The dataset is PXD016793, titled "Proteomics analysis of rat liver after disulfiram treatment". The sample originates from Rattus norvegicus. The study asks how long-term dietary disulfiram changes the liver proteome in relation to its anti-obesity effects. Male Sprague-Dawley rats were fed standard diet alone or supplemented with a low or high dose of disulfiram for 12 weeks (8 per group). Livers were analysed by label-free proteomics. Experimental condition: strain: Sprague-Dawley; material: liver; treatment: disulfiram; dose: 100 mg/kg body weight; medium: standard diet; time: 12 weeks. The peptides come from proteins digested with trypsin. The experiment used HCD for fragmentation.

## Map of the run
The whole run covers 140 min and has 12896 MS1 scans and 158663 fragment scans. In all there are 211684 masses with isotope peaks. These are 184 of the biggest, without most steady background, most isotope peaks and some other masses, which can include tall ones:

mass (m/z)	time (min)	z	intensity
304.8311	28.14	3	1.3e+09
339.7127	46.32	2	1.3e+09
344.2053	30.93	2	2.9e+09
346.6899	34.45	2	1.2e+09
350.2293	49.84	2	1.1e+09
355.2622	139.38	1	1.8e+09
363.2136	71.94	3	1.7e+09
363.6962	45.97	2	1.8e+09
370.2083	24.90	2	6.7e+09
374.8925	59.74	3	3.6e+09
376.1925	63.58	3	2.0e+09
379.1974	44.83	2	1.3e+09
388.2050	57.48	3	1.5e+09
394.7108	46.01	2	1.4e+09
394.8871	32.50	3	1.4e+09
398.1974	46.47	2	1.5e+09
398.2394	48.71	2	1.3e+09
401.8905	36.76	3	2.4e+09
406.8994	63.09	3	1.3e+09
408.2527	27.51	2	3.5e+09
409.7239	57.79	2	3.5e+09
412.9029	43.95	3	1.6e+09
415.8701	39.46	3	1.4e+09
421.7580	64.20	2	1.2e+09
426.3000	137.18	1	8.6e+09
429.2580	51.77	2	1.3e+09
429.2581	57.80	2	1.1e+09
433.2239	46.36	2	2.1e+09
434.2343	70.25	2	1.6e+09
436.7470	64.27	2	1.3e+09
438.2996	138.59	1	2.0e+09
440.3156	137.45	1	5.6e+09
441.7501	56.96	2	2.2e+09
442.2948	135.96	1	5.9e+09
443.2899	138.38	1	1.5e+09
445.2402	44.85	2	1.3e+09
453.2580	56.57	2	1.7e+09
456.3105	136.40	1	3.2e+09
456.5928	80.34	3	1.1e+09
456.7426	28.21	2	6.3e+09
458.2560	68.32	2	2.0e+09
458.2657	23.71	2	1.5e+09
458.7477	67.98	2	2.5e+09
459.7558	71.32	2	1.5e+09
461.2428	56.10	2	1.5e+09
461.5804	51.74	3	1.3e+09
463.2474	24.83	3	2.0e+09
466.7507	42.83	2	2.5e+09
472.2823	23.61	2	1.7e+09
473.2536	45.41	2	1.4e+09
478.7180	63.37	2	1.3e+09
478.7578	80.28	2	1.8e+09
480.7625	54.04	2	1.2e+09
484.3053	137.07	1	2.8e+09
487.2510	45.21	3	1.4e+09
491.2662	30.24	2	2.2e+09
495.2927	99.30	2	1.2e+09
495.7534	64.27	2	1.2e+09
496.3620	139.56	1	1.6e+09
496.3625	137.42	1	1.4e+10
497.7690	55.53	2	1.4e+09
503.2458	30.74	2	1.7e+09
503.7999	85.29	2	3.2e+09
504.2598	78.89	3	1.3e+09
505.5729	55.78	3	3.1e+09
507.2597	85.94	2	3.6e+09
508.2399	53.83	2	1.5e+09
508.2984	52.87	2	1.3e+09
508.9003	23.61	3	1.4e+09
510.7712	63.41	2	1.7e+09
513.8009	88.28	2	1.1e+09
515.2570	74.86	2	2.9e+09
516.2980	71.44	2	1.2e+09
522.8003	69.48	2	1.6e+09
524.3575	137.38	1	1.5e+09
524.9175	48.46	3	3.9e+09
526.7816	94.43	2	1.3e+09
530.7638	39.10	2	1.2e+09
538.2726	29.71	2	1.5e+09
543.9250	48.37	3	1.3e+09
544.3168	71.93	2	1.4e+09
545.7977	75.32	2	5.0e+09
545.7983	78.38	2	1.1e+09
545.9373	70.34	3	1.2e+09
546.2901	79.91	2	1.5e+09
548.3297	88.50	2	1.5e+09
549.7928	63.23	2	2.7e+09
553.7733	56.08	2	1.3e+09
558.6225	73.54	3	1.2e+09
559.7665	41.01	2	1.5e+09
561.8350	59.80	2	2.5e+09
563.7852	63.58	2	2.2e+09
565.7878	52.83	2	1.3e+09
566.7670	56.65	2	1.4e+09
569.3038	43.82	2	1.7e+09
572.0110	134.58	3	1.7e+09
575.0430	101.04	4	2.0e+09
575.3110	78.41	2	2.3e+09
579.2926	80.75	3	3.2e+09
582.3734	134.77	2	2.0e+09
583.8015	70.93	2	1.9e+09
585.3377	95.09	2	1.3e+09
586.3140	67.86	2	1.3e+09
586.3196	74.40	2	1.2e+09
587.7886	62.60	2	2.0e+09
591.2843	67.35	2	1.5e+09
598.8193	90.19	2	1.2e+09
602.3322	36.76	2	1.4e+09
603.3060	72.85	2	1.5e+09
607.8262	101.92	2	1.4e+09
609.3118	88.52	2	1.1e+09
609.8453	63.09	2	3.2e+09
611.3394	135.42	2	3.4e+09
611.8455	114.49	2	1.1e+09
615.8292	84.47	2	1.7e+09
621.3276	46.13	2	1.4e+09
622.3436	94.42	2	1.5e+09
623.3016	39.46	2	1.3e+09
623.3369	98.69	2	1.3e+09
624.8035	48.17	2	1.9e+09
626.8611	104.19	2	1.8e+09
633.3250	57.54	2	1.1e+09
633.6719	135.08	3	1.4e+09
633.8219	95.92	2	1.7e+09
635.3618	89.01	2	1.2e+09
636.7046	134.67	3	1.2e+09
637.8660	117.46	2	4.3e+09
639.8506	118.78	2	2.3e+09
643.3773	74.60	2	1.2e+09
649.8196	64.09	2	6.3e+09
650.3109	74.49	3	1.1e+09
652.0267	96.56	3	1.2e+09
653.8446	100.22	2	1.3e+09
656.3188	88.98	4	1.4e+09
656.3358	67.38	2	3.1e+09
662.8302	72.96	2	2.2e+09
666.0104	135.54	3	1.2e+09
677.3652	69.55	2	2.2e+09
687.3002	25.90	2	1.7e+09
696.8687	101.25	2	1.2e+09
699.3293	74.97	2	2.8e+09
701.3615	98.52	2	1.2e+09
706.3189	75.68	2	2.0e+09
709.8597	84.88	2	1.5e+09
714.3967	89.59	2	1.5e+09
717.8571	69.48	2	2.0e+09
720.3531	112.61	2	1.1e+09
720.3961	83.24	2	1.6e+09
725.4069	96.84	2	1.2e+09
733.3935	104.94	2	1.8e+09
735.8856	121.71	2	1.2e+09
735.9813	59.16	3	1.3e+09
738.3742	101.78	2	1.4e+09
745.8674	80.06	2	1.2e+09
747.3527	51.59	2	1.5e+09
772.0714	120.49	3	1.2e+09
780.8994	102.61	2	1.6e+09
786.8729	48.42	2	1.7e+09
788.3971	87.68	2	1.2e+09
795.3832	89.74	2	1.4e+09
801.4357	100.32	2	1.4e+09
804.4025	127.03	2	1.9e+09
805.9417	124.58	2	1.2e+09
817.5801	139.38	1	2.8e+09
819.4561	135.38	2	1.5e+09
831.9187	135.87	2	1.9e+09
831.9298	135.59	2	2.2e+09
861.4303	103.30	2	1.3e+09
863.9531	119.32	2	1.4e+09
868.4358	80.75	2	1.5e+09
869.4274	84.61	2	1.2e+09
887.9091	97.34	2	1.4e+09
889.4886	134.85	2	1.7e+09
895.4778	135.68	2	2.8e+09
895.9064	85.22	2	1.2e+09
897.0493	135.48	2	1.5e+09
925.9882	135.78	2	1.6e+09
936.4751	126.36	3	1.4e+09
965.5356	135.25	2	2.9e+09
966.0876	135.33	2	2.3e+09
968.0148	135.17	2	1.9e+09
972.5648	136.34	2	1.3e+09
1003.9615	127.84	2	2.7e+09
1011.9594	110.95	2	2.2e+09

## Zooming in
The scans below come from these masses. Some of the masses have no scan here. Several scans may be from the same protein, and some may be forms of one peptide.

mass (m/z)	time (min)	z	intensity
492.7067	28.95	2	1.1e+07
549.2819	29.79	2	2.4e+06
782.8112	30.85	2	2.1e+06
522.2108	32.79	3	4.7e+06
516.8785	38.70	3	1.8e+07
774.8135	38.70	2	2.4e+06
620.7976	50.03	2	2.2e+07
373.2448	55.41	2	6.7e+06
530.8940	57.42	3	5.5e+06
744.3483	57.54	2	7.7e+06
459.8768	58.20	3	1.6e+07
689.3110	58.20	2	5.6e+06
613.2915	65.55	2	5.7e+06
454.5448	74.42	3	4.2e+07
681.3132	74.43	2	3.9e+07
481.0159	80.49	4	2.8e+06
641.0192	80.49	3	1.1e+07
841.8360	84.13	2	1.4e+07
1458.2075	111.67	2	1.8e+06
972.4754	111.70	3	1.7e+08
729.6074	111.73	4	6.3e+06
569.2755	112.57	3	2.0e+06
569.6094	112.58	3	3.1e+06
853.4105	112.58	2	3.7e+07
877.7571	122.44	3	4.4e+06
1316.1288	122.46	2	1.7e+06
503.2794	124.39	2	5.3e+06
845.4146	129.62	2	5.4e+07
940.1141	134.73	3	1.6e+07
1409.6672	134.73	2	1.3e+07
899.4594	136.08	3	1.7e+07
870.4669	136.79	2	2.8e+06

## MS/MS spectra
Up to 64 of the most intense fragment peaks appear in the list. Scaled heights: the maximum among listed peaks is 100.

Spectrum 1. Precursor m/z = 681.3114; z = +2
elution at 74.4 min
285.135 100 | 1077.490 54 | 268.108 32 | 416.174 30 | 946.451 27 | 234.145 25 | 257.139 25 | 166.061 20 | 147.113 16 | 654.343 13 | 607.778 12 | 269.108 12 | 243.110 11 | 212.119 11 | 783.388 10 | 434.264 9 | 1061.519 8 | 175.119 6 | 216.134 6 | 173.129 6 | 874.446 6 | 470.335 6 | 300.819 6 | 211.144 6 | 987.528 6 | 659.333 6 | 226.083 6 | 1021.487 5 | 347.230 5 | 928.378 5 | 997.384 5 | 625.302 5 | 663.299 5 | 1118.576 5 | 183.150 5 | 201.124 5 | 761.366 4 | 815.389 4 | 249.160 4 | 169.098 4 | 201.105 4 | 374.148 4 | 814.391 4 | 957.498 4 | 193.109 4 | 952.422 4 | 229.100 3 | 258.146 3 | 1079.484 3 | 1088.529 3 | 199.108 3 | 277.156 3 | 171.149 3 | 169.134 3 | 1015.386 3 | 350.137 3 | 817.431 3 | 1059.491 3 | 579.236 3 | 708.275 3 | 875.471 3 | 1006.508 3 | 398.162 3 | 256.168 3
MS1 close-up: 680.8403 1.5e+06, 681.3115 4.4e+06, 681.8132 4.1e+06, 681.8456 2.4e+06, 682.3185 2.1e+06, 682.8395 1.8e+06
Rank 1: FHMYEGYSLSK
ID confidence: almost certain
Peak assignments: b2 285.14, y9 1077.49, b3 416.17, y8 946.45, y2 234.15, a2 257.14, y1 147.11, y6 654.34, y10^2+ 607.78, internal HM 269.11, y7 783.39, y4 434.26, y2-H2O 216.13, internal SL-CO 173.13, y3 347.23, b7 928.38, b8-H2O 997.38, internal SL 201.12, b6-H2O^2+ 374.15, b8 1015.39, internal YEG 350.14, y9-H2O 1059.49, b4 579.24, b5 708.28, b3-H2O 398.16
Probably co-isolated: NQMLIEEEVQK, charge 2, m/z 680.84; its peaks: b2 243.11, y6 761.37, y7 874.45, y8 987.53, y9 1118.58

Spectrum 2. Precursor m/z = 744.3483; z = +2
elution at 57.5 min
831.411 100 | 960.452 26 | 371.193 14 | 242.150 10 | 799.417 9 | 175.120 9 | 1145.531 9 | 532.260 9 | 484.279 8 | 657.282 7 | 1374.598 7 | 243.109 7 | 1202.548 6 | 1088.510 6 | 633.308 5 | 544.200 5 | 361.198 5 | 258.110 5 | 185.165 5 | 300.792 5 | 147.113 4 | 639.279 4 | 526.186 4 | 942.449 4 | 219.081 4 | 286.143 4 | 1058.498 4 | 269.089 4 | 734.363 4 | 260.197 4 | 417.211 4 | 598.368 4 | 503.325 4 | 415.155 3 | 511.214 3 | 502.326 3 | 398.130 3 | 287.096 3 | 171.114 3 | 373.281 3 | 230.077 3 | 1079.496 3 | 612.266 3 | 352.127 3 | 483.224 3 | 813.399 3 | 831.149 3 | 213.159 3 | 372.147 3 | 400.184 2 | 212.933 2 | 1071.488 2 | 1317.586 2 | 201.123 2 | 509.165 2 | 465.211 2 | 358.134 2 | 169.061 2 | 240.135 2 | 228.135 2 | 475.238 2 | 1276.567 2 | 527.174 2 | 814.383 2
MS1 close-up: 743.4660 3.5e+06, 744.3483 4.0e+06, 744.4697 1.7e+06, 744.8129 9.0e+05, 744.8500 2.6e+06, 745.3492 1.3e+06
Rank 1: IGDGGQEPTTGNWR
ID confidence: almost certain
Peak assignments: y7 831.41, y8 960.45, y1 175.12, y10 1145.53, y4 532.26, b7 657.28, y13 1374.60, internal GGQ 243.11, y11 1202.55, y9 1088.51, y5 633.31, y2 361.20, internal QE 258.11, b7-H2O 639.28, y8-H2O 942.45, b3 286.14, y6 734.36, b6-NH3 511.21, internal GDGG 287.10, b2 171.11, internal GDG 230.08, y7-H2O 813.40, b5 400.18, y9-NH3 1071.49, y12 1317.59, internal DGGQ 358.13, y3 475.24, y7-NH3 814.38

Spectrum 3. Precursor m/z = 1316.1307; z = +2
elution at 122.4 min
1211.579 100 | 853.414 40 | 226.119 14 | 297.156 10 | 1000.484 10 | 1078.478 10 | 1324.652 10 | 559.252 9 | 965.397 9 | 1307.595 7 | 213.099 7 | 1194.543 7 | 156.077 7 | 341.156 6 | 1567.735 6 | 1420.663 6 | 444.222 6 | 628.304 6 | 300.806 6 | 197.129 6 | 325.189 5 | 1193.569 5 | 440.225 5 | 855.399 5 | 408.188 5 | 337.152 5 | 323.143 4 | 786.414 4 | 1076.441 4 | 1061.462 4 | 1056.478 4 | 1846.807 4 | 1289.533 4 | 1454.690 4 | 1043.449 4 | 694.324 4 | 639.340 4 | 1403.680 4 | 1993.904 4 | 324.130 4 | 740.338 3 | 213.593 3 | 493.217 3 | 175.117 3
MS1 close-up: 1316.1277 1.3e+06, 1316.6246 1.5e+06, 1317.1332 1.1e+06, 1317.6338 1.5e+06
Rank 1: LTQPQAFDYNEIPNFPQSTVQGH
ID confidence: almost certain
Peak assignments: y11 1211.58, y8 853.41, internal QP 226.12, internal PQA 297.16, y9 1000.48, y12 1324.65, internal PQAFD 559.25, b11 1307.60, y2 213.10, y11-NH3 1194.54, y1 156.08, y3 341.16, y14 1567.74, b12 1420.66, internal PQAF 444.22, y6 628.30, b2-H2O 197.13, b3-H2O 325.19, y11-H2O 1193.57, y4 440.23, y3-H2O 323.14, b7 786.41, b6 639.34, y3-NH3 324.13

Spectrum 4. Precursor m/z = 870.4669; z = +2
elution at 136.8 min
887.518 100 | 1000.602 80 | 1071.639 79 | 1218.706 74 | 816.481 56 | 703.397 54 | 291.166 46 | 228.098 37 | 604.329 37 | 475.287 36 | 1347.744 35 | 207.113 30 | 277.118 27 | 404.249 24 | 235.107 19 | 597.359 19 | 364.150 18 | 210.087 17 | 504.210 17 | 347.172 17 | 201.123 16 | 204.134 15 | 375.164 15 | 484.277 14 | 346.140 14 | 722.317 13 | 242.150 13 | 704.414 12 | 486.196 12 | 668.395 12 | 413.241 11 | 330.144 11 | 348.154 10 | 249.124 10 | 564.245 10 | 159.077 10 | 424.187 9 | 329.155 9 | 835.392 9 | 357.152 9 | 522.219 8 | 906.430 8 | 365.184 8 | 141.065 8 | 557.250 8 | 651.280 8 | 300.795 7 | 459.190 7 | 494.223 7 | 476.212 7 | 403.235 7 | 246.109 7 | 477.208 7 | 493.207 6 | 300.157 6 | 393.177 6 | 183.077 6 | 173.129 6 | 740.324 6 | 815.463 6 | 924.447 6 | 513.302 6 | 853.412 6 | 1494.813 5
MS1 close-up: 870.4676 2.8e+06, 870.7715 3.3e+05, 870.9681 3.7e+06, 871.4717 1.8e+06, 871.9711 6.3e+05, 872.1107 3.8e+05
Rank 1: GTSFEFALAIVEALSGK
ID confidence: almost certain
Peak assignments: y9 887.52, y10 1000.60, y11 1071.64, y12 1218.71, y8 816.48, y7 703.40, y3 291.17, b3-H2O 228.10, y6 604.33, y5 475.29, y13 1347.74, internal SF-CO 207.11, internal FE 277.12, y4 404.25, internal SF 235.11, internal SFE 364.15, b5-H2O 504.21, internal LS 201.12, y2 204.13, b4-H2O 375.16, internal SFE-H2O 346.14, b7-H2O 722.32, internal AIVE 413.24, internal EFA-H2O 330.14, internal EFA 348.15, internal FE-CO 249.12, b2 159.08, internal FEF 424.19, b8-H2O 835.39, b5 522.22, b9-H2O 906.43, a4 365.18, b2-H2O 141.07, b6-H2O 651.28, a5 494.22, internal FALA 403.24, b3 246.11, internal VEA 300.16, b4 393.18, internal LS-CO 173.13, b7 740.32, b9 924.45, b8 853.41, y14 1494.81

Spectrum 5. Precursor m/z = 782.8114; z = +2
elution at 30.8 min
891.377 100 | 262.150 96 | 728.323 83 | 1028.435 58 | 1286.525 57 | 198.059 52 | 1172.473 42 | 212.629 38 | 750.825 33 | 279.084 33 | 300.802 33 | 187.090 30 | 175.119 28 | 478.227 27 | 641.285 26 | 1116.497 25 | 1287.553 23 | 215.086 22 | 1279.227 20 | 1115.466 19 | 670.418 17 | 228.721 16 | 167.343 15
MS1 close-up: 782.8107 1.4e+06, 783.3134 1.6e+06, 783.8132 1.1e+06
Rank 1: M[Oxidation]MNGSHYSYSESR
ID confidence: about even
Could also be: MM[Oxidation]NGSHYSYSESR - about even
The peaks do not settle the modification site.
Peak assignments, taking the likeliest candidate: y7 891.38, y2 262.15, y6 728.32, y8 1028.44, y11 1286.53, y10 1172.47, b2 279.08, y1 175.12, y4 478.23, y5 641.29, y9 1115.47

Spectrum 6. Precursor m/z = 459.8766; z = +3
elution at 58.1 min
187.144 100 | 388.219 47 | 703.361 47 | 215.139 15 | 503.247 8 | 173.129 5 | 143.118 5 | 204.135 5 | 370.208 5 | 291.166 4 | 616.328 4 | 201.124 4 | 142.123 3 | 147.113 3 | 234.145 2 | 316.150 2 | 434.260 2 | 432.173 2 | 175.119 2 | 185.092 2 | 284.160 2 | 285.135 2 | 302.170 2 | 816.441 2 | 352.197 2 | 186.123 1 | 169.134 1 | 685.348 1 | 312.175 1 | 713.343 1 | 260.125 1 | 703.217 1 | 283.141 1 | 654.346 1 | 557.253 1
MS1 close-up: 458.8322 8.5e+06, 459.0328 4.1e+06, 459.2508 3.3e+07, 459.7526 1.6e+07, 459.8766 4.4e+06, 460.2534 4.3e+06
Against scan 1, the neutral mass is about 16.00 Da heavier. The peaks in common include that scan's b2, y1, y2, y4 and y6. Shifted by that mass: scan 1's b3 to 432.17.
Rank 1: FHM[Oxidation]YEGYSLSK
ID confidence: highly likely
Peak assignments: y1 147.11, y2 234.15, y4 434.26, b3 432.17, b2 285.14, y6 654.35

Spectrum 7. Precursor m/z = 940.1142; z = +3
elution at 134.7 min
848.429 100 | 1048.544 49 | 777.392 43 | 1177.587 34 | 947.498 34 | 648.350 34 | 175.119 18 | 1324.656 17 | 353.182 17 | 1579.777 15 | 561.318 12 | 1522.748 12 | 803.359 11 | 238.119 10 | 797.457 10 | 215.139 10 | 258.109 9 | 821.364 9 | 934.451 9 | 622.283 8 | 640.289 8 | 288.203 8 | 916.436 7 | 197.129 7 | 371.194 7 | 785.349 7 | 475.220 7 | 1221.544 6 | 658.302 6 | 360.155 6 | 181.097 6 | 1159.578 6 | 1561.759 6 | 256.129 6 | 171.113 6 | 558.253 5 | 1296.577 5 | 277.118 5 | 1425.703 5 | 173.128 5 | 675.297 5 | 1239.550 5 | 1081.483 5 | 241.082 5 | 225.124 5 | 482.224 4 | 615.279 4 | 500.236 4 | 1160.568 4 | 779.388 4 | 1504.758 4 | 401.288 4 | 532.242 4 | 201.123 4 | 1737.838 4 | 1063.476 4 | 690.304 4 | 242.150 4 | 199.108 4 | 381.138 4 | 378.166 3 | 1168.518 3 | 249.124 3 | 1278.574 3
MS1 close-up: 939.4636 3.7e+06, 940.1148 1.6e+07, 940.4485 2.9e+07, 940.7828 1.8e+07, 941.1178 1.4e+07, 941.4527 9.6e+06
Rank 1: ELQEGTYIM[Oxidation]SAGPTFETVAESC[Carbamidomethyl]LLR
ID confidence: almost certain
Peak assignments: y7 848.43, y9 1048.54, y6 777.39, y10 1177.59, y8 947.50, y5 648.35, y1 175.12, y11 1324.66, b3-H2O 353.18, y14 1579.78, y4 561.32, y13 1522.75, b7-H2O 803.36, internal GPT-H2O 238.12, a2 215.14, internal QE 258.11, b7 821.36, b8 934.45, b6-H2O 640.29, y2 288.20, b8-H2O 916.44, b3 371.19, internal PTFE 475.22, b11-H2O 1221.54, b6 658.30, internal TFE-H2O 360.16, internal PT-H2O 181.10, y10-H2O 1159.58, y14-H2O 1561.76, internal GPT 256.13, internal VA 171.11, b12 1296.58, internal FE 277.12, y12 1425.70, internal TV-CO 173.13, b11 1239.55, b9 1081.48, b2-H2O 225.12, b4-H2O 482.22, b4 500.24, y10-NH3 1160.57, y13-H2O 1504.76, y3 401.29, internal TV 201.12, y16 1737.84, b9-H2O 1063.48, internal LQ 242.15, internal PT 199.11, internal TFE 378.17, b10 1168.52, internal TF 249.12, b12-H2O 1278.57

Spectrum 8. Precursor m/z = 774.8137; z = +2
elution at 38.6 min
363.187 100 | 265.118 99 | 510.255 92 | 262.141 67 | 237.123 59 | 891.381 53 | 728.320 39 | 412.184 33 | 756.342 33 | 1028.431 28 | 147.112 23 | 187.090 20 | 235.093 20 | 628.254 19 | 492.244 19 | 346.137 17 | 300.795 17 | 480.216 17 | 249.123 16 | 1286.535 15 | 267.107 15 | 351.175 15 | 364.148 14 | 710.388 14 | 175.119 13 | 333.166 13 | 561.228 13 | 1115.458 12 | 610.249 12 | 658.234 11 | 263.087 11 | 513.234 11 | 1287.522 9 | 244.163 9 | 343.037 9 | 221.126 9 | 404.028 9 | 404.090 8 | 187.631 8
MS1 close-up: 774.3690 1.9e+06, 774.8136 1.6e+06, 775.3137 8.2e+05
Rank 1: MMNGSHYSYSESR
ID confidence: almost certain
Peak assignments: y7 891.38, y6 728.32, y8 1028.43, a2 235.09, y11 1286.54, y1 175.12, y9 1115.46, b6 658.23, b2 263.09

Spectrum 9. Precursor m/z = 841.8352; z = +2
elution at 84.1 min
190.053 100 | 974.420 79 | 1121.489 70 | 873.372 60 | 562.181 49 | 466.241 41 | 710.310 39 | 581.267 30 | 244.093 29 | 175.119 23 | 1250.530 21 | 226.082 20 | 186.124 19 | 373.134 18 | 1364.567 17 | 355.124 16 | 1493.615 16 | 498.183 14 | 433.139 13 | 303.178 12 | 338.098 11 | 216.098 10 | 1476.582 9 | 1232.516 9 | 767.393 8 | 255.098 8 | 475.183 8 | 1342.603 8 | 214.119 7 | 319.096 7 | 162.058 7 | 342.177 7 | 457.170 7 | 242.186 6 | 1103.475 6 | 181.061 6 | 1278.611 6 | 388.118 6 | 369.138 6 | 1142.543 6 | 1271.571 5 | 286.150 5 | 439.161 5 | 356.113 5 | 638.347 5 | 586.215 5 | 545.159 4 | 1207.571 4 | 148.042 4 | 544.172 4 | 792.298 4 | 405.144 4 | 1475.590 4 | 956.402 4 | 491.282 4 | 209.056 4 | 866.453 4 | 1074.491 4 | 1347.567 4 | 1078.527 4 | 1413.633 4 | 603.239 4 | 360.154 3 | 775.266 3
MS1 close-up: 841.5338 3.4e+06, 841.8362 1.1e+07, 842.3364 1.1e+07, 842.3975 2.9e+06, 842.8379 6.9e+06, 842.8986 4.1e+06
Rank 1: [Acetyl]-M[Oxidation]ENEFTYEDYQR
ID confidence: almost certain
Peak assignments: b1 190.05, y7 974.42, y8 1121.49, y6 873.37, b4 562.18, y3 466.24, y5 710.31, y4 581.27, internal EN 244.09, y1 175.12, y9 1250.53, internal EN-H2O 226.08, internal ENE 373.13, y10 1364.57, internal ENE-H2O 355.12, y11 1493.62, b4-CH4SO 498.18, b3 433.14, y2 303.18, internal EN-CO 216.10, y11-NH3 1476.58, y9-H2O 1232.52, b2-CH4SO 255.10, b2 319.10, a1 162.06, y8-H2O 1103.48, b3-CH4SO 369.14, y2-NH3 286.15, b4-NH3 545.16, b4-H2O 544.17, a3 405.14, y7-H2O 956.40
Probably co-isolated: NVQAEEM[Oxidation]VEFSSGLK, charge 2, m/z 842.41; its peaks: b2 214.12, b3 342.18, y5 491.28, y6 638.35, y7 767.39, y10 1142.54

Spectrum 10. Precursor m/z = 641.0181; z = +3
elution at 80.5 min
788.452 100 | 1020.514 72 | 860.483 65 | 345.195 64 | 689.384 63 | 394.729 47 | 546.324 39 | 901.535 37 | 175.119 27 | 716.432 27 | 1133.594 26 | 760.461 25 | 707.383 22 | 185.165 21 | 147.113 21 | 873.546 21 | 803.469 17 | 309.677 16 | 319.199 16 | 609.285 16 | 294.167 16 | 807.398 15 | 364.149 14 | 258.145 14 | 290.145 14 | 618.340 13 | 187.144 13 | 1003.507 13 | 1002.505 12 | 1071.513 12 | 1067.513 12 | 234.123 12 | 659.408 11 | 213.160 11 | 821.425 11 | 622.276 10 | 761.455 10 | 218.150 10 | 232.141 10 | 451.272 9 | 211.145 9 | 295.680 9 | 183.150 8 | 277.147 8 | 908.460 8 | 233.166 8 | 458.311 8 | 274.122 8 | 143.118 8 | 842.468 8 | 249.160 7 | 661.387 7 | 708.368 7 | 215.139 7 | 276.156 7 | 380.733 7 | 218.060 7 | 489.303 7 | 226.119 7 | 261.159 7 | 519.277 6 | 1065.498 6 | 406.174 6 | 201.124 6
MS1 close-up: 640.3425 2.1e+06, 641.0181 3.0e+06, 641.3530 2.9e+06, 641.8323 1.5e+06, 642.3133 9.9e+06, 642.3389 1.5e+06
Rank 1: HRPQVAVIC[Carbamidomethyl]GSGLGGLTAK
ID confidence: almost certain
Peak assignments: b7 788.45, y11 1020.51, y10 860.48, b6^2+ 345.20, b6 689.38, b7^2+ 394.73, y6 546.32, b8 901.54, y8 716.43, y12 1133.59, a7 760.46, internal VI-CO 185.17, y1 147.11, a8 873.55, y9 803.47, b5^2+ 309.68, y3 319.20, b2 294.17, internal SGL 258.15, internal LT-CO 187.14, y11-H2O M+1 1003.51, y11-H2O 1002.51, y7 659.41, internal VI 213.16, y2 218.15, b8^2+ 451.27, internal IC[Carbamidomethyl] 274.12, y10-H2O 842.47, a6 661.39, b14-NH3^2+ 708.37, internal LT 215.14, b2-H2O 276.16, internal C[Carbamidomethyl]G 218.06, y5 489.30, internal PQ 226.12, b4 519.28, y2-NH3 201.12

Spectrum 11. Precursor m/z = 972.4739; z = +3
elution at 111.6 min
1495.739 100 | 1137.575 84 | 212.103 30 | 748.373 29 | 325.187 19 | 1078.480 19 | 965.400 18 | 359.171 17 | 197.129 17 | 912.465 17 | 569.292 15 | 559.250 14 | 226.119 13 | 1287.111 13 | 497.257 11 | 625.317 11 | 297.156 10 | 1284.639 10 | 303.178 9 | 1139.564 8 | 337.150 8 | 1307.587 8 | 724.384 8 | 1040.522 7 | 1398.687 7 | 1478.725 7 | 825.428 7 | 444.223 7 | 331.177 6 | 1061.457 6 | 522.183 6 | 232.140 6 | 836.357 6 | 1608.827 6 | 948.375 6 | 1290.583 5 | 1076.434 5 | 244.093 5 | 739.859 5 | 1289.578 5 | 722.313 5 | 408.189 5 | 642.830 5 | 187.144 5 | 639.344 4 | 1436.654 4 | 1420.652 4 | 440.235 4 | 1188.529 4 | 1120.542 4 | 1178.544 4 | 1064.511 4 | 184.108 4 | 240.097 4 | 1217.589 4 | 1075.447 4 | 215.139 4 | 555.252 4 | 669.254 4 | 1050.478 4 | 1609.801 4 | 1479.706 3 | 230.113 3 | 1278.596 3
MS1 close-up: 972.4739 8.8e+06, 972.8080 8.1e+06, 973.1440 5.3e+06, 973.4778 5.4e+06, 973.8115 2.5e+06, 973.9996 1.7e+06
Against scan 3, the neutral mass is about 284.15 Da heavier. Recurring here: scan 3's b6 and b11. Shifted by that mass: that scan's y1 to 440.24 (y4 here), y2 to 497.26 (y5 here), y3 to 625.32 (y6 here), y4 to 724.38 (y7 here), y6 to 912.47 (y9 here).
Rank 1: LTQPQAFDYNEIPNFPQSTVQGHAGR
ID confidence: almost certain
Peak assignments: y14 1495.74, y11 1137.58, internal PN 212.10, y14^2+ 748.37, b3-H2O 325.19, internal PNF 359.17, b2-H2O 197.13, y9 912.47, y11^2+ 569.29, internal PQAFD 559.25, internal QP 226.12, y23^2+ 1287.11, y5 497.26, y6 625.32, internal PQA 297.16, y12 1284.64, y3 303.18, b11 1307.59, y7 724.38, y10 1040.52, y13 1398.69, y14-NH3 1478.73, y8 825.43, internal PQAF 444.22, internal DYNE 522.18, y2 232.14, y15 1608.83, b11-H2O M+1 1290.58, internal NE 244.09, y14-NH3^2+ 739.86, b11-H2O 1289.58, internal PQAFDY 722.31, y12^2+ 642.83, a2 187.14, b6 639.34, y4 440.24, y11-NH3 1120.54, b10 1178.54, b9 1064.51, internal PN-CO 184.11, b2 215.14, internal TQ 230.11, y23-NH3^2+ 1278.60

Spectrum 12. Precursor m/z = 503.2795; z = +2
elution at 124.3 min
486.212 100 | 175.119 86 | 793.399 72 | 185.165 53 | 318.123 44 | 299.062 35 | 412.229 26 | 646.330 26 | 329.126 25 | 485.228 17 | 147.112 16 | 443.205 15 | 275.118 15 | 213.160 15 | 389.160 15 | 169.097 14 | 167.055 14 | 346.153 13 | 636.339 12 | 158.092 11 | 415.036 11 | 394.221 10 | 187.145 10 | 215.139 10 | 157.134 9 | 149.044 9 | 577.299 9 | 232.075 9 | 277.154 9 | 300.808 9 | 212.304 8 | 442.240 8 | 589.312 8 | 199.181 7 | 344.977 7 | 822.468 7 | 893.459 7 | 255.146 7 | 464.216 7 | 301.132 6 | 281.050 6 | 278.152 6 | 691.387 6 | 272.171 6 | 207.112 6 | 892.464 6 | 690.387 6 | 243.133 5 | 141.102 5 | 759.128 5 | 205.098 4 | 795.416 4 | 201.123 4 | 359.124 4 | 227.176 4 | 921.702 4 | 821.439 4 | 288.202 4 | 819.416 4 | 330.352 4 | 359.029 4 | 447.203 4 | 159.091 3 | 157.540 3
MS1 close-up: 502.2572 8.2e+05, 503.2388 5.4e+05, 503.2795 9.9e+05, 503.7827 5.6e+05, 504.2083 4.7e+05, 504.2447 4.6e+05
Rank 1: LVFGFLN[Ammonia-loss]GR
ID confidence: more likely than not
Peak assignments: y1 175.12, y7 793.40, a2 185.17, y6 646.33, b2 213.16, y1-NH3 158.09, y4 442.24, y5 589.31, y8 892.46

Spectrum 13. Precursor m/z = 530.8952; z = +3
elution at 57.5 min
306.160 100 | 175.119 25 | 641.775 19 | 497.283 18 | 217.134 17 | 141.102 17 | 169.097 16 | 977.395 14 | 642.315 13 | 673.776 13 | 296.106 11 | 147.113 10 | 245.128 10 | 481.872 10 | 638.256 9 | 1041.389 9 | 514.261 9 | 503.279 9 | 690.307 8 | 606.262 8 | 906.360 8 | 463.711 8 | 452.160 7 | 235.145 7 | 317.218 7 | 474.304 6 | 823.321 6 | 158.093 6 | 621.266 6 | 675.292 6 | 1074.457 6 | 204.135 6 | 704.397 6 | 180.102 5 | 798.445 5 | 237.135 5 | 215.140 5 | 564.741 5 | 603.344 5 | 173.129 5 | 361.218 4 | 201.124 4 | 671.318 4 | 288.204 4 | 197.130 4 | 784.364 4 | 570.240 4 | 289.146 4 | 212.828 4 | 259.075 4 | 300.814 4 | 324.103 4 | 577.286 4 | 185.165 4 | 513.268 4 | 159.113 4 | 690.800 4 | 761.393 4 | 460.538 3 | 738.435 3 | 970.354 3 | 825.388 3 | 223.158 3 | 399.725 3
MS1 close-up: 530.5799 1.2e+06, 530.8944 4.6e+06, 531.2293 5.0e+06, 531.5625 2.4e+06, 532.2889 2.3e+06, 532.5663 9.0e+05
Rank 1: FPAM[Oxidation]SDAYDRDMR
ID confidence: almost certain
Peak assignments: y2 306.16, y1 175.12, y11-CH4SO^2+ 641.78, a2 217.13, y11^2+ 673.78, b2 245.13, y12^3+ 481.87, y10^2+ 638.26, y10-CH4SO^2+ 606.26, y7^2+ 463.71, y1-NH3 158.09, y5-NH3 675.29, y9^2+ 564.74, y4^2+ 289.15, y4 577.29

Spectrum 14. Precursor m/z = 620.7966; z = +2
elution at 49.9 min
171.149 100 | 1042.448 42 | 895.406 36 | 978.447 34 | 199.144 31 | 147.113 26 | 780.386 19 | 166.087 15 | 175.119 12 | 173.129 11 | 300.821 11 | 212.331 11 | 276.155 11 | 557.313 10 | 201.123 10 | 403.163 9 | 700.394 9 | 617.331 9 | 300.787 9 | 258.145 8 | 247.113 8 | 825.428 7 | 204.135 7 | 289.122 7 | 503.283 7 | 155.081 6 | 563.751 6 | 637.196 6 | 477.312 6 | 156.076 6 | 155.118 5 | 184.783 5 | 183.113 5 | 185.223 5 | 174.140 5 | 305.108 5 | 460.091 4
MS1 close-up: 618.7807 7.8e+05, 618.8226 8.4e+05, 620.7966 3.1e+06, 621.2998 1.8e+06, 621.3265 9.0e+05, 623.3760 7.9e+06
Rank 1: VVM[Oxidation]DYNNLEK
ID confidence: almost certain
Peak assignments: a2 171.15, y8 1042.45, y7 895.41, y8-CH4SO 978.45, b2 199.14, y1 147.11, y6 780.39, y2 276.16, y5 617.33, y2-H2O 258.15, internal VM[Oxidation] 247.11, y4 503.28

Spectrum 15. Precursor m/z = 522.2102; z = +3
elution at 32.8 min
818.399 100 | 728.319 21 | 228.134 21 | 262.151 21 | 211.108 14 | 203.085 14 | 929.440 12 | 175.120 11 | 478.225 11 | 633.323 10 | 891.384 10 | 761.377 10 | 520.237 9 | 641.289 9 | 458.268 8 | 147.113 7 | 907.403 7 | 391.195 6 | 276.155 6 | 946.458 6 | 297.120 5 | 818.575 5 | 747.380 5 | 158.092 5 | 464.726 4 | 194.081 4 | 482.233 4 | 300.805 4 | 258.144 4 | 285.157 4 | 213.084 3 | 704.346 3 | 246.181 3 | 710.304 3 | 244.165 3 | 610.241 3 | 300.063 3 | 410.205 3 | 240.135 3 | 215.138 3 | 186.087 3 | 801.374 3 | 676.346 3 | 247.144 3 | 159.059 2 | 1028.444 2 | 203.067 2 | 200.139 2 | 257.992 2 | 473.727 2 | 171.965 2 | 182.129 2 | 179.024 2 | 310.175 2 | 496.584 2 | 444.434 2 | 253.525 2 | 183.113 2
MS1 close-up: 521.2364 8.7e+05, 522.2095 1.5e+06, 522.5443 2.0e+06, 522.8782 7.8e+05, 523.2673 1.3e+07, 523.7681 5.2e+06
Against scan 8, this peptide measures about 16.00 Da heavier. Recurring here: that scan's y1, y6, y7 and y8.
Rank 1: MM[Oxidation]NGSHYSYSESR
ID confidence: about even
Could also be: M[Oxidation]MNGSHYSYSESR - about even
The peaks do not settle the modification site.
Peak assignments, taking the likeliest candidate: y6 728.32, y2 262.15, y1 175.12, y4 478.23, y7 891.38, y5 641.29, y3 391.20, y1-NH3 158.09, y6-H2O 710.30, b6-CH4SO 610.24, y8 1028.44

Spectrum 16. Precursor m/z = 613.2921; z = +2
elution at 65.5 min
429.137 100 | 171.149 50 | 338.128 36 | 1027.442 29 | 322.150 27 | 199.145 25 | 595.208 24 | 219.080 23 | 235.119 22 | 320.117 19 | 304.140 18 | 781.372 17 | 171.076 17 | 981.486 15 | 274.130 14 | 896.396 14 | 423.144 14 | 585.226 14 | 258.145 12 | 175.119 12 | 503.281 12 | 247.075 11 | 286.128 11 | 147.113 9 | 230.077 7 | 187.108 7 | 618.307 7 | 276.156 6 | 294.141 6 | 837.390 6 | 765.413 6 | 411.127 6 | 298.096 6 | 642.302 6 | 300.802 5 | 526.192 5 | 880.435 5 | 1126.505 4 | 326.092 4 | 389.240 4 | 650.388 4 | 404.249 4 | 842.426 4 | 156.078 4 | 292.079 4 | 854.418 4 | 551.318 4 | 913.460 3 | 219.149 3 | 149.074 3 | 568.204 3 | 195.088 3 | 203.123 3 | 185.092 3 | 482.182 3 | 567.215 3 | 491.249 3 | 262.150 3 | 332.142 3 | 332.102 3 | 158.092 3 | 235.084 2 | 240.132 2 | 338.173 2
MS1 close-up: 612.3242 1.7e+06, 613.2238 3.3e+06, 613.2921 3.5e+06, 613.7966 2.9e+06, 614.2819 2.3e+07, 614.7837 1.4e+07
Compared with scan 14, the neutral mass is about 15.01 Da lighter. Shared peaks include that scan's b2, y1, y2 and y4. Shifted by that mass: that scan's y8 to 1027.44.
Rank 1: VVMDYN[Deamidated]NLEK
ID confidence: highly likely
Peak assignments: a2 171.15, y8 1027.44, b2 199.15, y6 781.37, y7 896.40, y2-H2O 258.15, y4 503.28, y1 147.11, y5 618.31, y2 276.16, y9 1126.51, y3 389.24

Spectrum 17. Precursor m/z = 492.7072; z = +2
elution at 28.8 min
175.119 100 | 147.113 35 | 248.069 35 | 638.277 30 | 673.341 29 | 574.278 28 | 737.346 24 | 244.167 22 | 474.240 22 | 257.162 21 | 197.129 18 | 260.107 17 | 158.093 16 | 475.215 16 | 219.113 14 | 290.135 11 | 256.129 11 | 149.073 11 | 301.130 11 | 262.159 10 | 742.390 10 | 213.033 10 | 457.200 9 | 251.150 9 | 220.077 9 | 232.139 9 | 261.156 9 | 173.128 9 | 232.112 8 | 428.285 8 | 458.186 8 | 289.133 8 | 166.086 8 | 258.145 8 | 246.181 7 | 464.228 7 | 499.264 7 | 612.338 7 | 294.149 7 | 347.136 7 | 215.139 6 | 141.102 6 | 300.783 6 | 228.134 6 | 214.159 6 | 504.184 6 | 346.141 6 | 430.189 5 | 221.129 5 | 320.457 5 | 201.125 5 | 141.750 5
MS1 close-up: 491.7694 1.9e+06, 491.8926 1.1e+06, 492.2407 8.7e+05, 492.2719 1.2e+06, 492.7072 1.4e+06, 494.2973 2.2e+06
Rank 1: SC[Carbamidomethyl]VMM[Oxidation]QGR
ID confidence: about even
Could also be: SC[Carbamidomethyl]VM[Oxidation]MQGR - less likely
The peaks do not settle the modification site.
Peak assignments, taking the likeliest candidate: y1 175.12, b2 248.07, y5 638.28, y6-CH4SO 673.34, y5-CH4SO 574.28, y6 737.35, y1-NH3 158.09, a2 220.08, y2 232.14, b3 347.14

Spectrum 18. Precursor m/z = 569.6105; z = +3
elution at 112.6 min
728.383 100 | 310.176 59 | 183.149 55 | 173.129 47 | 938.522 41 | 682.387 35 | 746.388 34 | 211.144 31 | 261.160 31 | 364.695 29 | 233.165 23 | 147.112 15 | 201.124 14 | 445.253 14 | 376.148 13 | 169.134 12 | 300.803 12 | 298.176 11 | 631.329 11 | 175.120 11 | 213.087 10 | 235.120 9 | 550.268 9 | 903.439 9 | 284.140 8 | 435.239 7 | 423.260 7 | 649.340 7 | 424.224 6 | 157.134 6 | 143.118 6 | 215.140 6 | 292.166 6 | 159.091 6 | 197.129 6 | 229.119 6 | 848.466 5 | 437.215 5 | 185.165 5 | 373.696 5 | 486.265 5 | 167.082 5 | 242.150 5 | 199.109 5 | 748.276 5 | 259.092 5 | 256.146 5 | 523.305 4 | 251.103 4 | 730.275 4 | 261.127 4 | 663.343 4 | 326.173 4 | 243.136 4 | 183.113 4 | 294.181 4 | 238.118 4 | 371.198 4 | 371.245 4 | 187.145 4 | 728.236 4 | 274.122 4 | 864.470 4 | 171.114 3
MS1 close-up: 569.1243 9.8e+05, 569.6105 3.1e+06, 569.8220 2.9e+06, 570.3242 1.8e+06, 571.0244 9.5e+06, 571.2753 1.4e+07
Rank 1: GAEEMETVIPVDIM[Oxidation]R isolated at M+1
ID confidence: more likely than not
Peak assignments: y6-H2O 728.38, y6-CH4SO 682.39, y6 746.39, y6-H2O^2+ 364.70, y5-H2O 631.33, y1 175.12, y4 550.27, y3 435.24, y5 649.34, y6^2+ 373.70, y4-CH4SO 486.27, b7 748.28, b7-H2O 730.28

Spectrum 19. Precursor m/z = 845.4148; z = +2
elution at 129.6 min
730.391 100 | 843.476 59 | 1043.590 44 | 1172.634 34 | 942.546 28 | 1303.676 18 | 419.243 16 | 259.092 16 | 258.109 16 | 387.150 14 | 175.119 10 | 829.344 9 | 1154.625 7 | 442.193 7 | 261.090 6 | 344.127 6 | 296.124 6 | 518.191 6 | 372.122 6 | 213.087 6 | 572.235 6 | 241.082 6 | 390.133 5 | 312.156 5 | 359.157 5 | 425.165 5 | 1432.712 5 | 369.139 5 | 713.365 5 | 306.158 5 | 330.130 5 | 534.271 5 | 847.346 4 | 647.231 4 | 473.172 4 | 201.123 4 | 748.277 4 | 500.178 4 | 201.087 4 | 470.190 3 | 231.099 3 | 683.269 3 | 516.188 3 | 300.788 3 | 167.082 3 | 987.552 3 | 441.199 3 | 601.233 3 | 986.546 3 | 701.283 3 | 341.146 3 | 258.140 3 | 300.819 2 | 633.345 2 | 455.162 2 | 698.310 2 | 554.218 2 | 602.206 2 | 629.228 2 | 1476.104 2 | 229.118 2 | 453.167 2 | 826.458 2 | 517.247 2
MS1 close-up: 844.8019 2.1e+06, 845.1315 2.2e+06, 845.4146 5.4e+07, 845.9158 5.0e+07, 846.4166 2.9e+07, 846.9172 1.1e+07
Rank 1: GAEEMETVIPVDIMR
ID confidence: almost certain
Peak assignments: y6 730.39, y7 843.48, y9 1043.59, y10 1172.63, y8 942.55, y11 1303.68, y3 419.24, internal EE 259.09, b3 258.11, b4 387.15, y1 175.12, b8-H2O 829.34, y10-H2O 1154.63, internal EM 261.09, b5 518.19, internal EEM-H2O 372.12, internal ET-H2O 213.09, internal EE-H2O 241.08, internal EEM 390.13, internal PVD 312.16, a4 359.16, y12 1432.71, b4-H2O 369.14, y6-NH3 713.37, y2 306.16, internal AEE 330.13, y4 534.27, b8 847.35, b6 647.23, internal TV 201.12, b7 748.28, b5-H2O 500.18, internal AE 201.09, internal ET 231.10, y5 633.35, b6-H2O 629.23, internal DI 229.12, y7-NH3 826.46, y4-NH3 517.25

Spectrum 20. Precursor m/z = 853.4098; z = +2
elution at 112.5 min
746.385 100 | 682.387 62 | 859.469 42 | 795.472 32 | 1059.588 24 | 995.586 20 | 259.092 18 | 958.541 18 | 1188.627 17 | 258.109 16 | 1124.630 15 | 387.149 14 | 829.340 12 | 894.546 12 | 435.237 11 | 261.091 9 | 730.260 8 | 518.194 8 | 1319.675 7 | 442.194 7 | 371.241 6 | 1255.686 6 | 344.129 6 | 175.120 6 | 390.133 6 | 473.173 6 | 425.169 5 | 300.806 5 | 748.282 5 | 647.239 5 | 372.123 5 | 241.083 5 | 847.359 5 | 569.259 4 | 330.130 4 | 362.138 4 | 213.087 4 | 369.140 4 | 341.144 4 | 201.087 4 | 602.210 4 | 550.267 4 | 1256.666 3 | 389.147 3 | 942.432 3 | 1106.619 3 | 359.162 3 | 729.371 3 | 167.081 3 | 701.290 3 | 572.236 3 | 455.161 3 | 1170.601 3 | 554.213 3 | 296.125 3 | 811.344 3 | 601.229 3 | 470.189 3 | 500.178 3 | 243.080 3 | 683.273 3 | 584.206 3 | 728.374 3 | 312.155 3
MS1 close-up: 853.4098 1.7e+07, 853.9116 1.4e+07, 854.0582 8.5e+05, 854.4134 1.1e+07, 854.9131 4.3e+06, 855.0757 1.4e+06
Compared with scan 19, the neutral mass is about 15.99 Da heavier. Recurring here: scan 19's b3, b4, b5, b6, b7, b8 and y1. Moved by the same mass: that scan's y3 to 435.24, y4 to 550.27, y6 to 746.39, y7 to 859.47, y8 to 958.54.
Rank 1: GAEEMETVIPVDIM[Oxidation]R
ID confidence: almost certain
Peak assignments: y6 746.39, y6-CH4SO 682.39, y7 859.47, y7-CH4SO 795.47, y9 1059.59, y9-CH4SO 995.59, internal EE 259.09, y8 958.54, y10 1188.63, b3 258.11, y10-CH4SO 1124.63, b4 387.15, b8-H2O 829.34, y8-CH4SO 894.55, y3 435.24, internal EM 261.09, b7-H2O 730.26, b5 518.19, y11 1319.68, y3-CH4SO 371.24, internal MET-H2O 344.13, y1 175.12, internal EEM 390.13, b7 748.28, b6 647.24, internal EEM-H2O 372.12, internal EE-H2O 241.08, b8 847.36, internal AEE 330.13, internal MET 362.14, b4-H2O 369.14, internal AE 201.09, y4 550.27, b9-H2O 942.43, y6-NH3 729.37, y10-H2O 1170.60, b5-H2O 500.18, internal EM-H2O 243.08, y6-H2O 728.37, internal PVD 312.16

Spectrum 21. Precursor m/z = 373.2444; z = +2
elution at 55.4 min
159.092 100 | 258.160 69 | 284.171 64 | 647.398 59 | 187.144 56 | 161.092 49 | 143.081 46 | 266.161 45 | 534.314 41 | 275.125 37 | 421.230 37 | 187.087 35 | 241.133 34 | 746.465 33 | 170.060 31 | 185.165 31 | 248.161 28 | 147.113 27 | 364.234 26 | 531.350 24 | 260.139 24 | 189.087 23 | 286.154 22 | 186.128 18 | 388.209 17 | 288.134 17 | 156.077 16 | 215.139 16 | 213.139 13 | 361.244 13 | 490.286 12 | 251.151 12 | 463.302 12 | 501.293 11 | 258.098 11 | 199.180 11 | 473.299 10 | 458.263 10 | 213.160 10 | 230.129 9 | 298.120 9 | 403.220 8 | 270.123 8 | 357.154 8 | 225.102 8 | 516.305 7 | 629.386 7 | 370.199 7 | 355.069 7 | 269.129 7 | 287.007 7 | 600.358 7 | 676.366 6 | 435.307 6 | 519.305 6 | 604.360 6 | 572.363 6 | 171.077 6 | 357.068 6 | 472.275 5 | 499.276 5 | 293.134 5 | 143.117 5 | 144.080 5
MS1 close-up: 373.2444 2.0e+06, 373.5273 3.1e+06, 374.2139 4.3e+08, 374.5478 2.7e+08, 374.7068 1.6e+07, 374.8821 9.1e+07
Rank 1: TLAVITK
ID confidence: less likely
Peak assignments: a2 187.14, y2 248.16, y1 147.11, y5 531.35, b2 215.14, y3 361.24
Probably co-isolated: STWVILHHK, charge 3, m/z 374.21; its peaks: b2 189.09, y2 284.17, y3 421.23, y4 534.31, y5 647.40, y6 746.47

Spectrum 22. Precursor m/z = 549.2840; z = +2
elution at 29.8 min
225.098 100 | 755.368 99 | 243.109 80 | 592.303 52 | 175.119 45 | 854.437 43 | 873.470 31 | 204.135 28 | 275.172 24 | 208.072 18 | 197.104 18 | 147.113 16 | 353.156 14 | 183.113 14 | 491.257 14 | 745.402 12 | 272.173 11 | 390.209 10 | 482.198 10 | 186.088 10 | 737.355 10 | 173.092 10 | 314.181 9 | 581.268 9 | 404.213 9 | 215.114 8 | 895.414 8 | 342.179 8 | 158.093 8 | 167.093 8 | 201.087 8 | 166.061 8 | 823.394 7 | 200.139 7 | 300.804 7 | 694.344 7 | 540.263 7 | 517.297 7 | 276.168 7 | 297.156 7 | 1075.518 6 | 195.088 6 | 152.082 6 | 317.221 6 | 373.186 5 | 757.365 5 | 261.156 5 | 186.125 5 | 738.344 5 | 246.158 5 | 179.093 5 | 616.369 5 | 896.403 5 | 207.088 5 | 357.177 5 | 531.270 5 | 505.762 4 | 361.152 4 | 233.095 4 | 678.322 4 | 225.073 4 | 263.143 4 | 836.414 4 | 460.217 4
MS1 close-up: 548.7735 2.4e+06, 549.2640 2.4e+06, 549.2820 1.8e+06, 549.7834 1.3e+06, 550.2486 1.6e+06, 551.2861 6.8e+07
Rank 1: SHQEVLEAGK
ID confidence: almost certain
Peak assignments: b2 225.10, y8 873.47, y2 204.14, y3 275.17, a2 197.10, y1 147.11, b3 353.16, y7 745.40, b4 482.20, b5 581.27, y4 404.21, b7 823.39, b6 694.34, y5 517.30, y2-H2O 186.13, y6 616.37, b2-H2O 207.09, internal QEV 357.18, y9^2+ 505.76

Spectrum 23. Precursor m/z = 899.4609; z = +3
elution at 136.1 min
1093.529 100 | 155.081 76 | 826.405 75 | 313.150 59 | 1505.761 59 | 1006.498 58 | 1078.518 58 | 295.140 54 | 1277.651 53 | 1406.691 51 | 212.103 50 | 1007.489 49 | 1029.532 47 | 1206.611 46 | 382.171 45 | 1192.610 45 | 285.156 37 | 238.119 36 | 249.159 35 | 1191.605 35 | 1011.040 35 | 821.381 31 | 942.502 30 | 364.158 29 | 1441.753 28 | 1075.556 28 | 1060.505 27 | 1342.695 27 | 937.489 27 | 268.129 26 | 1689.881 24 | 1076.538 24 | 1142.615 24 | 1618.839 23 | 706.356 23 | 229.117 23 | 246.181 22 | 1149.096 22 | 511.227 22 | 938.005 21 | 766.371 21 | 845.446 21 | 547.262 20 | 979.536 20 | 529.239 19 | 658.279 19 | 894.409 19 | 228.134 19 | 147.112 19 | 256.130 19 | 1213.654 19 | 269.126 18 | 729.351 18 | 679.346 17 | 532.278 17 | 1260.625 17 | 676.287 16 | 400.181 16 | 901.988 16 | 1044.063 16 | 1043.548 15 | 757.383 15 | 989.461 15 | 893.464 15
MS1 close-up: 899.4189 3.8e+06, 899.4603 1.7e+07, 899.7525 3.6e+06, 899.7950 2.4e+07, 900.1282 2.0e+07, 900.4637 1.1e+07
Rank 1: GPGTSFEFALAIVEALSGKDM[Oxidation]ANQVK
ID confidence: almost certain
Peak assignments: y10 1093.53, b2 155.08, b4 313.15, y14 1505.76, y9 1006.50, b11 1078.52, b4-H2O 295.14, y12 1277.65, y13 1406.69, b3 212.10, b10 1007.49, y10-CH4SO 1029.53, y11 1206.61, b5-H2O 382.17, y22^2+ 1192.61, a4 285.16, internal PGT-H2O 238.12, b12 1191.61, y19^2+ 1011.04, y7 821.38, y9-CH4SO 942.50, y20^2+ 1075.56, b11-H2O 1060.51, y13-CH4SO 1342.70, y16 1689.88, y11-CH4SO 1142.62, y15 1618.84, y6 706.36, internal VE 229.12, y2 246.18, y21^2+ 1149.10, y16^2+ 845.45, b6-H2O 529.24, b7-H2O 658.28, internal QV 228.13, y1 147.11, internal PGT 256.13, y12-CH4SO 1213.65, y12-NH3 1260.63, b7 676.29, b5 400.18, y17^2+ 901.99, y7-CH4SO 757.38

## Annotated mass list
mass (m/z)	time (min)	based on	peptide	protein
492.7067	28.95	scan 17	SC[Carbamidomethyl]VMM[Oxidation]QGR (site uncertain)	Pnp
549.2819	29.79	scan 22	SHQEVLEAGK	Pnp
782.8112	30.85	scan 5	M[Oxidation]MNGSHYSYSESR (site uncertain)	Park7
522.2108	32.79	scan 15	MM[Oxidation]NGSHYSYSESR (site uncertain)	Park7
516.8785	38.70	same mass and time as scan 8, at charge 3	MMNGSHYSYSESR	Park7
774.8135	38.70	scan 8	MMNGSHYSYSESR	Park7
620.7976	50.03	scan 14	VVM[Oxidation]DYNNLEK	Pnp
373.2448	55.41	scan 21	TLAVITK (only a guess)	Dnm1l, if the peptide is right
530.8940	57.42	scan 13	FPAM[Oxidation]SDAYDRDMR	Pnp
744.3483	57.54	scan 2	IGDGGQEPTTGNWR	Dnm1l
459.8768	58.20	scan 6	FHM[Oxidation]YEGYSLSK	Pnp
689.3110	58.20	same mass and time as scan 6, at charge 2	FHM[Oxidation]YEGYSLSK	Pnp
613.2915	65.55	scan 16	VVMDYN[Deamidated]NLEK	Pnp
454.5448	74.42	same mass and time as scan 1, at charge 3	FHMYEGYSLSK	Pnp
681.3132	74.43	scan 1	FHMYEGYSLSK	Pnp
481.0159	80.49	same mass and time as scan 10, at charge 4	HRPQVAVIC[Carbamidomethyl]GSGLGGLTAK	Pnp
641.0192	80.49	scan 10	HRPQVAVIC[Carbamidomethyl]GSGLGGLTAK	Pnp
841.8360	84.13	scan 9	[Acetyl]-M[Oxidation]ENEFTYEDYQR	Pnp
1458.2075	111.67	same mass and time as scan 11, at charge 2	LTQPQAFDYNEIPNFPQSTVQGHAGR	Pnp
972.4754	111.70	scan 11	LTQPQAFDYNEIPNFPQSTVQGHAGR	Pnp
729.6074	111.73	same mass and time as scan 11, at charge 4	LTQPQAFDYNEIPNFPQSTVQGHAGR	Pnp
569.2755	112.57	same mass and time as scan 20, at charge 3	GAEEMETVIPVDIM[Oxidation]R	Park7
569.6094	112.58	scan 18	GAEEMETVIPVDIM[Oxidation]R isolated at M+1 (uncertain)	Park7, if the peptide is right
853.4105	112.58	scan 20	GAEEMETVIPVDIM[Oxidation]R	Park7
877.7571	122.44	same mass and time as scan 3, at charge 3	LTQPQAFDYNEIPNFPQSTVQGH	Pnp
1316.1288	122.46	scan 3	LTQPQAFDYNEIPNFPQSTVQGH	Pnp
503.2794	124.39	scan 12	LVFGFLN[Ammonia-loss]GR (uncertain)	Pnp, if the peptide is right
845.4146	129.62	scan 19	GAEEMETVIPVDIMR	Park7
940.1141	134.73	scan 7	ELQEGTYIM[Oxidation]SAGPTFETVAESC[Carbamidomethyl]LLR	Pnp
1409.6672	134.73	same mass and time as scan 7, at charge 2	ELQEGTYIM[Oxidation]SAGPTFETVAESC[Carbamidomethyl]LLR	Pnp
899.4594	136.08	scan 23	GPGTSFEFALAIVEALSGKDM[Oxidation]ANQVK	Park7
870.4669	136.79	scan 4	GTSFEFALAIVEALSGK	Park7

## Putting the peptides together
- Scans 1, 3, 6, 7, 9, 10, 11, 13, 14, 16, 17 and 22: 10 peptides of Purine nucleoside phosphorylase (Pnp, P85973). These scans cover residues 1-12, 23-67, 77-95, 159-171, 186-210, 245-254 and 256-265 of its 289 residues. Scan 12 may belong here too.
- Scans 4, 5, 8, 15, 19, 20 and 23: 4 peptides of Parkinson disease protein 7 homolog (Park7, O88767). These scans cover residues 13-27, 133-145 and 157-182 of its 189 residues. Scan 18 may belong here too.